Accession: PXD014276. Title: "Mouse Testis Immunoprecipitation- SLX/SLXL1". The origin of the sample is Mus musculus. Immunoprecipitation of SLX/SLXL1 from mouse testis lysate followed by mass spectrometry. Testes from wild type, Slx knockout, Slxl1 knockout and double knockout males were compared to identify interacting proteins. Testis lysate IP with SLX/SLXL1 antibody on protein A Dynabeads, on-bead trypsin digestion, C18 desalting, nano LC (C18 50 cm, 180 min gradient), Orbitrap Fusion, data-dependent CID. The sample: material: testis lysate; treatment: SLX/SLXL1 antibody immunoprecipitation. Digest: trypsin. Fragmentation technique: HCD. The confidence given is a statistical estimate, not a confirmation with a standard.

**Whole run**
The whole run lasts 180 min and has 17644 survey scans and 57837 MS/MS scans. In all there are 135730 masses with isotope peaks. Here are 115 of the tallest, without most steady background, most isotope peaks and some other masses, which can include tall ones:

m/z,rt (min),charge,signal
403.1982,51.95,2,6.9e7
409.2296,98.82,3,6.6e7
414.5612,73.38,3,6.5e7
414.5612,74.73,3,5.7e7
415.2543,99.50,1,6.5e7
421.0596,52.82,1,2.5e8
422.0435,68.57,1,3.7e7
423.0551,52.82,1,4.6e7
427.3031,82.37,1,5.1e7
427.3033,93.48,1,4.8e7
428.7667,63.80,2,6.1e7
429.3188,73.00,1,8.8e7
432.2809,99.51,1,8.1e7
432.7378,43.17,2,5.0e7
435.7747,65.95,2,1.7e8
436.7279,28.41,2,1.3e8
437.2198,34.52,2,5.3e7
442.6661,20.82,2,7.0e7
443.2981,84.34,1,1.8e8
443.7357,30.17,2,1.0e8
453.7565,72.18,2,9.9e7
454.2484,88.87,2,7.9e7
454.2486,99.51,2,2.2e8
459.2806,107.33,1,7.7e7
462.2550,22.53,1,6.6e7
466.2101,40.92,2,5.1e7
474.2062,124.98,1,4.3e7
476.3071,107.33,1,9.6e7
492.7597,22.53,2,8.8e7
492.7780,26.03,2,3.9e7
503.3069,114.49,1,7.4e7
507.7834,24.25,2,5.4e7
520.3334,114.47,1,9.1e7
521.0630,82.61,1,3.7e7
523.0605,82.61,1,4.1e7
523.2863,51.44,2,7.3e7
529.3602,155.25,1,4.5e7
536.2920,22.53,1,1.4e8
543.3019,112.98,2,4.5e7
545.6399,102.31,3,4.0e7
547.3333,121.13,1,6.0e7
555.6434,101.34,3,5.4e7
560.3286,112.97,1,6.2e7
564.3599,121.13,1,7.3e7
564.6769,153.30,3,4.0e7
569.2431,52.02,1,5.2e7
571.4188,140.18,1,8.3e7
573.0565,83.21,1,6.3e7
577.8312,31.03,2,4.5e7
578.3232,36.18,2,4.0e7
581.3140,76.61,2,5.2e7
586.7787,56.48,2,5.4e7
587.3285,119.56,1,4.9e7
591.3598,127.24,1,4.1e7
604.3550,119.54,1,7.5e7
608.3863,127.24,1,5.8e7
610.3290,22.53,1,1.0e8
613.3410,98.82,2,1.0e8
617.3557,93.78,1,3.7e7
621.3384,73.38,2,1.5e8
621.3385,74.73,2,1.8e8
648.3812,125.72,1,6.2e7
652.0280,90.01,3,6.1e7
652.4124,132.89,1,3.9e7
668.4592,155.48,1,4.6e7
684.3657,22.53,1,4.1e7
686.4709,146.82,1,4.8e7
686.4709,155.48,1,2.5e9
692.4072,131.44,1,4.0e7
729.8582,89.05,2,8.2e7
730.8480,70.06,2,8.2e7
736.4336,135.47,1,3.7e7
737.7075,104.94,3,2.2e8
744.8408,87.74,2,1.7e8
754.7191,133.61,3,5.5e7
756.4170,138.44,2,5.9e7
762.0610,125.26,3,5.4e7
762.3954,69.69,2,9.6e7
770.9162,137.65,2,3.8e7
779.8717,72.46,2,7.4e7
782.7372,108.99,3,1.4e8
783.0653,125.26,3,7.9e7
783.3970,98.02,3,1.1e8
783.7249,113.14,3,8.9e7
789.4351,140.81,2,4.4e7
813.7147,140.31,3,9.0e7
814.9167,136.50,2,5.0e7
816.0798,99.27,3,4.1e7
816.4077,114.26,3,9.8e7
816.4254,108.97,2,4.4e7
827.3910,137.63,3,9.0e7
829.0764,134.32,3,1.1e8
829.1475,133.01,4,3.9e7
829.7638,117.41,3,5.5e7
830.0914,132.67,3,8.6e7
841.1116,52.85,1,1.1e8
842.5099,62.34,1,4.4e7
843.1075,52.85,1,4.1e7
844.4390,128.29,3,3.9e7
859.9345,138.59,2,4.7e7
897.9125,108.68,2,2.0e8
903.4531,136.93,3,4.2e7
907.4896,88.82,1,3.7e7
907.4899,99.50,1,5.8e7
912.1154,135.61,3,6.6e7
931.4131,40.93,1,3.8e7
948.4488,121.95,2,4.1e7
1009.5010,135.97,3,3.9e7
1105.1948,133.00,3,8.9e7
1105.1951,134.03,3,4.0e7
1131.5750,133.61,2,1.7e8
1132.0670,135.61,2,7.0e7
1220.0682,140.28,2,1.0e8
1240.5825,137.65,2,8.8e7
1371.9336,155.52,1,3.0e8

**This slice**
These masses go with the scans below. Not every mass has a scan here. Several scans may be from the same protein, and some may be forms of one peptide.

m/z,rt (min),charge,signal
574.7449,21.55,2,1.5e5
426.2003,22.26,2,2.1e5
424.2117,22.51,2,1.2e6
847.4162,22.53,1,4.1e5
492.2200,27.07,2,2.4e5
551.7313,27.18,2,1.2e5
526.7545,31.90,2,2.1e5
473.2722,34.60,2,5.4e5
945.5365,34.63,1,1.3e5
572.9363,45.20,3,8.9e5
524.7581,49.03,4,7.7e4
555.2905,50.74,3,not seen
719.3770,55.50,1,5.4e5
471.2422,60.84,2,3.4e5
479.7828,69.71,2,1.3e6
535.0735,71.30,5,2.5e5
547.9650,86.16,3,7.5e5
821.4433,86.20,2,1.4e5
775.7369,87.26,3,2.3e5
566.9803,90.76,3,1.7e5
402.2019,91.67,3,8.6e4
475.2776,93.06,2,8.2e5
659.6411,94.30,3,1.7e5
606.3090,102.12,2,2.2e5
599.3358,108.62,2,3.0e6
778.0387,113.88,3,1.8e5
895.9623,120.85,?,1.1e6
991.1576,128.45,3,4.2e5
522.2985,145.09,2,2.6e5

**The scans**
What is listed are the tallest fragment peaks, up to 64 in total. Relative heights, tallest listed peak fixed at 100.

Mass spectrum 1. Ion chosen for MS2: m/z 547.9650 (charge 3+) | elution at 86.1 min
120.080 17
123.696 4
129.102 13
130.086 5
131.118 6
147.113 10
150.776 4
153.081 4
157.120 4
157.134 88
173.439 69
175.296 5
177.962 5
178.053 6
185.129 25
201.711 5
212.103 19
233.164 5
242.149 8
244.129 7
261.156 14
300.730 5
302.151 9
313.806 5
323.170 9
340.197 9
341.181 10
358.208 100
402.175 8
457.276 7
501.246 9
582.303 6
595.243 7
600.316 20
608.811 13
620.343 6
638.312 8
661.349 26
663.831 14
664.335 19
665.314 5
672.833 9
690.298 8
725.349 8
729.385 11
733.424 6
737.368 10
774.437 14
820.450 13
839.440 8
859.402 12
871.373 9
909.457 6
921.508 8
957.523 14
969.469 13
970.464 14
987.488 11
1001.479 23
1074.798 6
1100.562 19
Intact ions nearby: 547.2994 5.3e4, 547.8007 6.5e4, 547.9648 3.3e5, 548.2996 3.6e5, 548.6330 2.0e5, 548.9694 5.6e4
What each peak is:
- 129.102: y1-18
- 130.086: y1-17
- 147.113: y1
- 157.134: a2
- 185.129: b2
- 212.103: internal PN
- 242.149: internal LQ
- 244.129: y2-17
- 261.156: y2
- 340.197: y3-18
- 341.181: y3-17
- 358.208: y3
- 457.276: y4
- 501.246: internal LQC[Carbamidomethyl]V
- 608.811: y10^2
- 620.343: y5
- 663.831: y11-18^2
- 664.335: y11-17^2
- 672.833: y11^2
- 729.385: y12^2
- 733.424: y6
- 820.450: y7
- 909.457: b8
- 957.523: y8
Best candidate: ALLQC[Carbamidomethyl]VHSIYVPNK
Conf.: 99%
From: Spermatogenesis-associated protein 20 (Spata20, Q80YT5)

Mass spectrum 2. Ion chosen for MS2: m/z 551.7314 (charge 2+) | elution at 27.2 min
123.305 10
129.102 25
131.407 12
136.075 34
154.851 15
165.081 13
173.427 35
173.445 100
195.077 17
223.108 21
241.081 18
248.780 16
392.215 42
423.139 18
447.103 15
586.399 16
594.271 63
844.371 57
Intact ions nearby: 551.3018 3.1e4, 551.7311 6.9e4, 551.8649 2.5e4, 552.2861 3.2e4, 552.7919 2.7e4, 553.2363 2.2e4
What each peak is:
- 129.102: y1-18
- 136.075: immonium Y
- 241.081: b2-18
- 392.215: y4
- 594.271: y6
- 844.371: y8
Best candidate: EESYSDSGTK
Conf.: 90%
From: Calmodulin-regulated spectrin-associated protein 1 (Camsap1, A2AHC3)

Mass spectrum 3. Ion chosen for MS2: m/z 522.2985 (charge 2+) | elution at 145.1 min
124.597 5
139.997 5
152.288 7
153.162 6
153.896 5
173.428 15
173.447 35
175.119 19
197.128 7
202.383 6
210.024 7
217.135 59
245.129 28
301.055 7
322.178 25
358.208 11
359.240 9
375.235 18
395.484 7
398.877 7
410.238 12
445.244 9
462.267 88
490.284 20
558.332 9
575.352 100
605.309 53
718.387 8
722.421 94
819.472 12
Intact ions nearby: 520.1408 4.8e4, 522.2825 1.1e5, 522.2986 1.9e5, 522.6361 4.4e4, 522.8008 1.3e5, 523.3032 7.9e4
What each peak is:
- 175.119: y1
- 197.128: a2
- 217.135: internal PF-28
- 245.129: internal PF
- 322.178: b3
- 358.208: y3-17
- 375.235: y3
- 410.238: y7^2
- 445.244: y4-17
- 462.267: y4
- 558.332: y5-17
- 575.352: y5
- 722.421: y6
- 819.472: y7
Best candidate: [Gln->pyro-Glu]-QLPFLSSLR
Conf.: 99%
From: Spermatogenesis-associated protein 20 (Spata20, Q80YT5)

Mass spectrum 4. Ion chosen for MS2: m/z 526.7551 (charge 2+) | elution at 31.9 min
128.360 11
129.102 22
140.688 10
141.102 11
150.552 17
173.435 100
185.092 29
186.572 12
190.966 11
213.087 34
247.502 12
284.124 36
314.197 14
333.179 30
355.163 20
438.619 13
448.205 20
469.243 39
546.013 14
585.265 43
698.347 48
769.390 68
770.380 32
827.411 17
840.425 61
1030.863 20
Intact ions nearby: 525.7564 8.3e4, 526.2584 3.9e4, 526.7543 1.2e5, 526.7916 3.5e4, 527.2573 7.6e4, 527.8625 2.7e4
What each peak is:
- 129.102: y1-18
- 185.092: a2
- 213.087: b2
- 284.124: b3
- 333.179: y3
- 355.163: b4
- 448.205: y4
- 469.243: y9^2
- 585.265: y5
- 698.347: y6
- 769.390: y7
- 840.425: y8
Best candidate: DPAALHDGEK
Conf.: 99%
From: Calmodulin-regulated spectrin-associated protein 1 (Camsap1, A2AHC3)

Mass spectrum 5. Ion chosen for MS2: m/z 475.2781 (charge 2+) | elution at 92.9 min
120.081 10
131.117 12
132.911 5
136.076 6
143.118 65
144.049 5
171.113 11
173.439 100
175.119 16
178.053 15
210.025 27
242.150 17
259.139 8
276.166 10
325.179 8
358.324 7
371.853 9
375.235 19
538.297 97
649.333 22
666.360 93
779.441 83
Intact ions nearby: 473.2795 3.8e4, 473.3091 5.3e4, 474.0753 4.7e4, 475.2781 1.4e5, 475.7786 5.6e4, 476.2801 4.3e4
What each peak is:
- 136.076: immonium Y
- 143.118: a2
- 171.113: b2
- 175.119: y1
- 242.150: internal LQ
- 259.139: y2-17
- 276.166: y2
- 375.235: y3
- 538.297: y4
- 649.333: y5-17
- 666.360: y5
- 779.441: y6
Best candidate: GILQYVTR
Conf.: 99%
From: Spermatogenesis-associated protein 20 (Spata20, Q80YT5)

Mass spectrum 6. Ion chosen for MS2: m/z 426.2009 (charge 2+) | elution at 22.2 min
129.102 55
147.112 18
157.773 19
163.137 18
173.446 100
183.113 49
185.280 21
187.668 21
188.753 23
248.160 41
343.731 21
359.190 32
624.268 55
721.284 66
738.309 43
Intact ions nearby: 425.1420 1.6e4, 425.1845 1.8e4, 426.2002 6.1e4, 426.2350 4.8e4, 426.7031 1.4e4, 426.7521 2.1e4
What each peak is:
- 129.102: y1-18
- 147.112: y1
- 248.160: y2
- 359.190: y3-18
- 624.268: y5
- 721.284: y6-17
- 738.309: y6
Best candidate: LNSC[Carbamidomethyl]ETK
Conf.: 98%
From: Calmodulin-regulated spectrin-associated protein 1 (Camsap1, A2AHC3)

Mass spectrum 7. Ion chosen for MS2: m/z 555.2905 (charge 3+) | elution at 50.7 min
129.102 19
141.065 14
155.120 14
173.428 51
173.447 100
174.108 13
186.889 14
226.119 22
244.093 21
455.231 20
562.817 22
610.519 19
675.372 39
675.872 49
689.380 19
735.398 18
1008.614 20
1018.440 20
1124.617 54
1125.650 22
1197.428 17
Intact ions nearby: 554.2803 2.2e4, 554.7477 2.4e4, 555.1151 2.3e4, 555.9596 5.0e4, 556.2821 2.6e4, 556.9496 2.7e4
What each peak is:
- 129.102: y1-18
- 226.119: internal GAP
- 244.093: b3
- 562.817: y9^2
- 675.372: y11^2
- 675.872: y11^2 isotope
- 1124.617: y9
Best candidate: ADGAPQPLRPEHFTK
Conf.: 60%
Alternative assignments: other (40%)
From: Calmodulin-regulated spectrin-associated protein 1 (Camsap1, A2AHC3), if the peptide is right

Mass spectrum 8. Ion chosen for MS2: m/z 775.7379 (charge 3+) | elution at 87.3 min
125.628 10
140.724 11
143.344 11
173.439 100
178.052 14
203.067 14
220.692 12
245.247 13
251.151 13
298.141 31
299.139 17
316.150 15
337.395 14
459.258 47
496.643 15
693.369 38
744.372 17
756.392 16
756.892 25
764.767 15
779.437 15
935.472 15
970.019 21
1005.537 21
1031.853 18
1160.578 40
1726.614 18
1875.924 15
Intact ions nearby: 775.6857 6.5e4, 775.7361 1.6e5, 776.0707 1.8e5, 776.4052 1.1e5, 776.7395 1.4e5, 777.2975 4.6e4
What each peak is:
- 203.067: b2
- 251.151: internal IH
- 298.141: b3-18
- 316.150: b3
- 459.258: y5
- 693.369: y7
- 756.392: y14^2
- 756.892: y14^2 isotope
- 935.472: y9
- 970.019: y18^2
- 1005.537: y19^2
- 1160.578: y11
Best candidate: DSLASNIIHLTPQNQPHPSAGK
Conf.: 90%
From: Calmodulin-regulated spectrin-associated protein 1 (Camsap1, A2AHC3)

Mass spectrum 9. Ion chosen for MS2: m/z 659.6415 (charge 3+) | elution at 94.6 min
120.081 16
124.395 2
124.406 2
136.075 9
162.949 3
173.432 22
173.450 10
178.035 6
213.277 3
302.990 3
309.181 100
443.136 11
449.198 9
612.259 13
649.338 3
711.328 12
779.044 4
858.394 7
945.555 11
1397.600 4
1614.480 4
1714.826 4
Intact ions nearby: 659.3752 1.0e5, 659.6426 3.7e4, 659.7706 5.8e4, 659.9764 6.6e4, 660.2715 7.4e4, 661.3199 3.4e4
What each peak is: nothing assigned
Best candidate: no reliable match

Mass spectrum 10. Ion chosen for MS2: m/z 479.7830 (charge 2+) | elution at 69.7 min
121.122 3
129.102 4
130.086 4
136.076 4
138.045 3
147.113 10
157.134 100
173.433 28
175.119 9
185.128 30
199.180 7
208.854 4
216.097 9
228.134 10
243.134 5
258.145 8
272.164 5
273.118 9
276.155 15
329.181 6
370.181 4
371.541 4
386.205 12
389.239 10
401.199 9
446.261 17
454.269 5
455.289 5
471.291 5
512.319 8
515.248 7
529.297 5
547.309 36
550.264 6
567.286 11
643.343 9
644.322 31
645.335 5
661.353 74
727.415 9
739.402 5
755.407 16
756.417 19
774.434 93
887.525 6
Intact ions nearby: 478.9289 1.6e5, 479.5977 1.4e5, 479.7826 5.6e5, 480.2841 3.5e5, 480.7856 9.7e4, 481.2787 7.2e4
What each peak is:
- 129.102: y1-18
- 130.086: y1-17
- 147.113: y1
- 157.134: a2
- 185.128: b2
- 216.097: internal NT
- 228.134: internal LN
- 243.134: internal LE
- 258.145: y2-18
- 273.118: internal NTG
- 276.155: y2
- 329.181: internal LNT
- 386.205: internal LNTG
- 389.239: y3
- 446.261: y4
- 529.297: y5-18
- 547.309: y5
- 643.343: y6-18
- 644.322: y6-17
- 661.353: y6
- 774.434: y7
- 887.525: y8
Best candidate: ALLNTGLEK
Conf.: 99%
From: Spermatogenesis-associated protein 20 (Spata20, Q80YT5)

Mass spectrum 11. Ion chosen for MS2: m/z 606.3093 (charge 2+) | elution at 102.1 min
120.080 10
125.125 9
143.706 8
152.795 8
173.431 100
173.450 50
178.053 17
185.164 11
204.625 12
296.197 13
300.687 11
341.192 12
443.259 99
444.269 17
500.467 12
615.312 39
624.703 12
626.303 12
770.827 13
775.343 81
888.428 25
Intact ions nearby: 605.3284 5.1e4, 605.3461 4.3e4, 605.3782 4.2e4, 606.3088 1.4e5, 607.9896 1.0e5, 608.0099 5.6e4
What each peak is:
- 296.197: a3
- 443.259: y4
- 615.312: y6
- 775.343: y7
- 888.428: y8
Best candidate: [Gln->pyro-Glu]-QIVIC[Carbamidomethyl]GDPQAK
Conf.: 90%
From: Spermatogenesis-associated protein 20 (Spata20, Q80YT5)

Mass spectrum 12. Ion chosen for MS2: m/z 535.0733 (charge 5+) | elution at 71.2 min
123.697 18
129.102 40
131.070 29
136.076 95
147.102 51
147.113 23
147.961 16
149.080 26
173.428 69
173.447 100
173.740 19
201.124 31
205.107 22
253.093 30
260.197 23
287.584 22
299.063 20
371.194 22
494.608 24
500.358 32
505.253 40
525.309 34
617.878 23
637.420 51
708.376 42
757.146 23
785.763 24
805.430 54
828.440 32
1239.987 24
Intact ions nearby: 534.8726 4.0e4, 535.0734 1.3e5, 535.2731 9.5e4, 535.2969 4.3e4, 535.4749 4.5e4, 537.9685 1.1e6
What each peak is: nothing assigned
Best candidate: not identified

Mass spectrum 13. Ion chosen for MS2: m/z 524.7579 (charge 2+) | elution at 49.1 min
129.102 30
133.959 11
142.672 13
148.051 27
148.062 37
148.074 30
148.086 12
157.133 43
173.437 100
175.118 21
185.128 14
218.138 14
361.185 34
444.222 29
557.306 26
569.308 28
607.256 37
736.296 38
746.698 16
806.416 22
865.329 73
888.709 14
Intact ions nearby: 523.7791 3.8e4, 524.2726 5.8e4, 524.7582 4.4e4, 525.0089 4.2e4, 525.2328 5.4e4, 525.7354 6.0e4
What each peak is: nothing assigned
Best candidate: unknown

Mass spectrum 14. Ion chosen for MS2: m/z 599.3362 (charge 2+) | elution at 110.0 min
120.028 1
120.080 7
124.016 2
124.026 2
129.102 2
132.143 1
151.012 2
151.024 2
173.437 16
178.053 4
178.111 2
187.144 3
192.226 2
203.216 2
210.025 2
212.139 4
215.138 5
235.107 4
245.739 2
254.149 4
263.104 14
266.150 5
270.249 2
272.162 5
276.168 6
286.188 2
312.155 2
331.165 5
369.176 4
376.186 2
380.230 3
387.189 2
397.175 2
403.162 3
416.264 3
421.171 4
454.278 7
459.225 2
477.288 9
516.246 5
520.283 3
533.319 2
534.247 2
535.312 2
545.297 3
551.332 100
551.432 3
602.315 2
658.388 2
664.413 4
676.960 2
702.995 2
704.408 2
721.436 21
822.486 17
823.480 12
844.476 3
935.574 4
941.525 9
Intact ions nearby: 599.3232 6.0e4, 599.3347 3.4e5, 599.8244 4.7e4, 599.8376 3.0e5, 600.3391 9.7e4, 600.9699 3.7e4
What each peak is: nothing assigned
Best candidate: unknown

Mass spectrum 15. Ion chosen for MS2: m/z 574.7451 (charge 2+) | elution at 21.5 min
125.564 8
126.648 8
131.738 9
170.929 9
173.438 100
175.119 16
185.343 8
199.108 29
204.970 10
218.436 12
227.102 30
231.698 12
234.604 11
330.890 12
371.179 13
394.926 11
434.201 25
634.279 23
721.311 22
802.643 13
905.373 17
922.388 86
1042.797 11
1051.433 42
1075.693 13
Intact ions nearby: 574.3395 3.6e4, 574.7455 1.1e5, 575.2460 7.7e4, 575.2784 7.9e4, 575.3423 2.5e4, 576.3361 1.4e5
What each peak is:
- 175.119: y1
- 199.108: a2
- 227.102: b2
- 434.201: y4
- 634.279: y6
- 721.311: y7
- 905.373: y9-17
- 922.388: y9
- 1051.433: y10
Best candidate: PESNSAEGSDR
Conf.: 99%
From: 2-hydroxyacyl-CoA lyase 1 (Hacl1, Q9QXE0)

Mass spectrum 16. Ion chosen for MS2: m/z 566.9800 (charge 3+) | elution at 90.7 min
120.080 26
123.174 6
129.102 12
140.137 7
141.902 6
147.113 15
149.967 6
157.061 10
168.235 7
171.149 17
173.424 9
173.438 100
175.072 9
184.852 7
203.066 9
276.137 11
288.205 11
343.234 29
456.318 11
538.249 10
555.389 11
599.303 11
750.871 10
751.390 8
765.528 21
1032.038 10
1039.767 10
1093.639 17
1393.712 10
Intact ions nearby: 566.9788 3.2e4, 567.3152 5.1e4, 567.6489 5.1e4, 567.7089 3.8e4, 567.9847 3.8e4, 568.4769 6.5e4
What each peak is:
- 120.080: immonium F
- 129.102: y1-18
- 147.113: y1
- 175.072: a2
- 203.066: b2
- 343.234: y3
- 456.318: y4
- 555.389: y5
- 765.528: y7
- 1093.639: y10
Best candidate: SDFQKPAC[Carbamidomethyl]PLVLPVK
Conf.: 99%
From: Ciliary microtubule inner protein 6 (Cimip6, Q5SPV6)

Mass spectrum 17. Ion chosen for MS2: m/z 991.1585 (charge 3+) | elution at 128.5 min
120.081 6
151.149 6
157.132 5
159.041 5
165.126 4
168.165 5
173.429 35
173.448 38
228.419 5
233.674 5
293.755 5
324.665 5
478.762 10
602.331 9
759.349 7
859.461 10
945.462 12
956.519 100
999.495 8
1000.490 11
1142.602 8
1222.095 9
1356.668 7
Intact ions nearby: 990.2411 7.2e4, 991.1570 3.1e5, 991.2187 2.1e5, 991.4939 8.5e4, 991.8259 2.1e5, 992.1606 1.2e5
What each peak is:
- 157.132: a2
- 478.762: y10^2
- 602.331: y6
- 859.461: y9
- 945.462: b8
- 956.519: y10
- 1142.602: y12
- 1356.668: b11
Best candidate: ALSAWEMRPWQVGSGGDSVPGSLGGEALR with an M+1 precursor
Conf.: 60%
Alternative assignments: other (40%)
From: Coiled-coil domain containing 88B (Ccdc88b, A0A494B939), if the peptide is right

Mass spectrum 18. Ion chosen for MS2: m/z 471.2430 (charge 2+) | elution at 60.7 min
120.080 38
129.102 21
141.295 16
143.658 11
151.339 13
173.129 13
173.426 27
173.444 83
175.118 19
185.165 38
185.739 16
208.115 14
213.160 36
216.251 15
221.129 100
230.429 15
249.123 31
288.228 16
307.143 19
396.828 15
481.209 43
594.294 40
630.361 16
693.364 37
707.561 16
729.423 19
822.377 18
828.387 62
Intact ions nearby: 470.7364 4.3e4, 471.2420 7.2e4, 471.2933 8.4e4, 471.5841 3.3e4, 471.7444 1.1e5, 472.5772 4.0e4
What each peak is:
- 120.080: immonium F
- 129.102: y1-18
- 221.129: a2
- 249.123: b2
- 307.143: y2
- 481.209: y4
- 594.294: y5
- 693.364: y6
Best candidate: TFVLSSC[Carbamidomethyl]K
Conf.: 98%
From: Calmodulin-regulated spectrin-associated protein 1 (Camsap1, A2AHC3)

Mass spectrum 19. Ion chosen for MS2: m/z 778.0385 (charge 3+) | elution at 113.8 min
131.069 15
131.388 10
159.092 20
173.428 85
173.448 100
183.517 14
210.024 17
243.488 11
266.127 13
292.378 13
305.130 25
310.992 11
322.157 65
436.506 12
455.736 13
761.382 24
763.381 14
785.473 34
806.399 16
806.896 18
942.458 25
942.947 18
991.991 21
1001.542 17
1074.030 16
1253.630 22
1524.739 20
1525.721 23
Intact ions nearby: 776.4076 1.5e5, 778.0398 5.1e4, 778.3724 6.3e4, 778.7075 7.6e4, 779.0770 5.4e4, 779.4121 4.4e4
What each peak is:
- 159.092: immonium W
- 322.157: a2
- 785.473: y6
- 806.399: y14^2
- 806.896: y14^2 isotope
- 942.458: y17^2
- 991.991: y18^2
- 1001.542: y8
- 1253.630: y10
- 1524.739: y13
Best candidate: WYVGSQSPSSHDSEPWTILR
Conf.: 90%
From: Calmodulin-regulated spectrin-associated protein 1 (Camsap1, A2AHC3)

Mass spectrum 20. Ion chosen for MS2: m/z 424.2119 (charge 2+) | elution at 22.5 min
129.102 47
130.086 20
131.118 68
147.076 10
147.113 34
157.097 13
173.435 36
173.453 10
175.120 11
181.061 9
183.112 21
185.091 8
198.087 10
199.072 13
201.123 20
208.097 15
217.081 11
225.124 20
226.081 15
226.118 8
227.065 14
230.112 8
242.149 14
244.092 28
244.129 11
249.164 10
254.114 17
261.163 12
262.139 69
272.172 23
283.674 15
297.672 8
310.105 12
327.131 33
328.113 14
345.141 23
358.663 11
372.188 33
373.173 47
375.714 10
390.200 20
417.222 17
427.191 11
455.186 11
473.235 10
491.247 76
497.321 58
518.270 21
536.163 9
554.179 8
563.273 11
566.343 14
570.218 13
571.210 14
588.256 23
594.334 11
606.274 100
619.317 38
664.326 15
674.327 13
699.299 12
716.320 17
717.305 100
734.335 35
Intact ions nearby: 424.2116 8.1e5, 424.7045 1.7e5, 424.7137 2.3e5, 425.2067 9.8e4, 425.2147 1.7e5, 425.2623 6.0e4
What each peak is:
- 129.102: y1-18
- 130.086: y1-17
- 147.113: y1
- 199.072: internal DT-18
- 217.081: internal DT
- 225.124: b2-17
- 230.112: internal TQ
- 242.149: b2
- 244.092: internal QD
- 244.129: y2-18
- 262.139: y2
- 327.131: internal QDT-18
- 345.141: internal QDT
- 358.663: y6-18^2
- 372.188: y3-18
- 373.173: y3-17
- 390.200: y3
- 473.235: y4-18
- 491.247: y4
- 606.274: y5
- 716.320: y6-18
- 717.305: y6-17
- 734.335: y6
Best candidate: LQDTQDK
Conf.: 99%
From: Spermatogenesis-associated protein 20 (Spata20, Q80YT5)

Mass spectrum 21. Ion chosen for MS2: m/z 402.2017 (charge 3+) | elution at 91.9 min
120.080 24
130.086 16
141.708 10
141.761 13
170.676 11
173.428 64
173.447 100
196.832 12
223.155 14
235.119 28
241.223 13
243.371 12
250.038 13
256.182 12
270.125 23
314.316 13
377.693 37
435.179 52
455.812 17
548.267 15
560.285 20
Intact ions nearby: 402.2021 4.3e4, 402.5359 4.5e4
What each peak is:
- 120.080: immonium F
- 130.086: y1-17
- 270.125: a2
- 435.179: b3
- 548.267: b4
- 560.285: y4
Best candidate: [Gln->pyro-Glu]-QWHIPHFEK
Conf.: 90%
From: Spermatogenesis-associated protein 20 (Spata20, Q80YT5)

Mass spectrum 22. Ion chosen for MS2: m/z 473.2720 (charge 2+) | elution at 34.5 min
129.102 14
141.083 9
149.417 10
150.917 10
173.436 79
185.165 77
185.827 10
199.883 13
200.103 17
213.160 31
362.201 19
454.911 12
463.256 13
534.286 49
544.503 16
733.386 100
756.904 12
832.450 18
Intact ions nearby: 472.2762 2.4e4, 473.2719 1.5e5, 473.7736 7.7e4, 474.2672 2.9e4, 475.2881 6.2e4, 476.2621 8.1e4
What each peak is:
- 129.102: y1-18
- 185.165: a2
- 200.103: internal AQ
- 213.160: b2
- 362.201: y4
- 463.256: y5
- 534.286: y6
- 733.386: y8
- 832.450: y9
Best candidate: LVAQATSGAK
Conf.: 99%
From: Spermatogenesis-associated protein 20 (Spata20, Q80YT5)

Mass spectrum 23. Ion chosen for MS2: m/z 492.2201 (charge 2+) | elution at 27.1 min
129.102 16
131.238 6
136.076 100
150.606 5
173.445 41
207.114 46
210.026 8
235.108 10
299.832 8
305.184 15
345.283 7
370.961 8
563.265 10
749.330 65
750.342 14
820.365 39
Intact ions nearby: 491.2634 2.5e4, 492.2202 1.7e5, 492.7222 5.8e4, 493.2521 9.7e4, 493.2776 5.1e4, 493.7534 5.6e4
What each peak is:
- 129.102: y1-18
- 136.076: immonium Y
- 207.114: a2
- 235.108: b2
- 305.184: y3
- 563.265: y5
- 749.330: y7
- 820.365: y8
Best candidate: YAGEEESAK
Conf.: 99%
From: Calmodulin-regulated spectrin-associated protein 1 (Camsap1, A2AHC3)

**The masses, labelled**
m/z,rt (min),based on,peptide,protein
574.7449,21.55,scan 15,PESNSAEGSDR,Hacl1
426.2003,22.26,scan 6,LNSC[Carbamidomethyl]ETK,Camsap1
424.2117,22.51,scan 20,LQDTQDK,Spata20
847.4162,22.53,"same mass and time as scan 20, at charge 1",LQDTQDK,Spata20
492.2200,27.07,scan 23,YAGEEESAK,Camsap1
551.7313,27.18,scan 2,EESYSDSGTK,Camsap1
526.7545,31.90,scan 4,DPAALHDGEK,Camsap1
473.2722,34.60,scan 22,LVAQATSGAK,Spata20
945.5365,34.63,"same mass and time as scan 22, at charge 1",LVAQATSGAK,Spata20
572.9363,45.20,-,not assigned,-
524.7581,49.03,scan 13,not assigned,-
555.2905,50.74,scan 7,ADGAPQPLRPEHFTK (uncertain),"Camsap1, if the peptide is right"
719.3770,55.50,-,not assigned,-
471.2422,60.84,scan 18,TFVLSSC[Carbamidomethyl]K,Camsap1
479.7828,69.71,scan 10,ALLNTGLEK,Spata20
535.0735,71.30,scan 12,not assigned,-
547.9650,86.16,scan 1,ALLQC[Carbamidomethyl]VHSIYVPNK,Spata20
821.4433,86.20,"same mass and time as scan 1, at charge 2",ALLQC[Carbamidomethyl]VHSIYVPNK,Spata20
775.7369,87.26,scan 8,DSLASNIIHLTPQNQPHPSAGK,Camsap1
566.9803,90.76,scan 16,SDFQKPAC[Carbamidomethyl]PLVLPVK,Cimip6
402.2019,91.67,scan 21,[Gln->pyro-Glu]-QWHIPHFEK,Spata20
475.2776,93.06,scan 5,GILQYVTR,Spata20
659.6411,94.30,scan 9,not assigned,-
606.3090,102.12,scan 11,[Gln->pyro-Glu]-QIVIC[Carbamidomethyl]GDPQAK,Spata20
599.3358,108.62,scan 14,not assigned,-
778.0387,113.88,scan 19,WYVGSQSPSSHDSEPWTILR,Camsap1
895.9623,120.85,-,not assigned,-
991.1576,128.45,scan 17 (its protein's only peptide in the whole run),ALSAWEMRPWQVGSGGDSVPGSLGGEALR with an M+1 precursor (uncertain),"Ccdc88b, if the peptide is right (rests on one peptide)"
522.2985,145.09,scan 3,[Gln->pyro-Glu]-QLPFLSSLR,Spata20

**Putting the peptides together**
- Scans 1, 3, 5, 10, 11, 20, 21 and 22: 8 peptides of Spermatogenesis-associated protein 20 (Spata20, Q80YT5). These scans cover residues 329-337, 367-374, 483-491, 532-541, 607-613, 707-717, 721-734 and 750-758 of its 790 residues.
- Scans 2, 4, 6, 8, 18, 19 and 23: 7 peptides of Calmodulin-regulated spectrin-associated protein 1 (Camsap1, A2AHC3). These scans cover residues 501-522, 712-731, 760-768, 821-827, 979-988, 1160-1167 and 1357-1366 of its 1581 residues. Scan 7 may belong here too.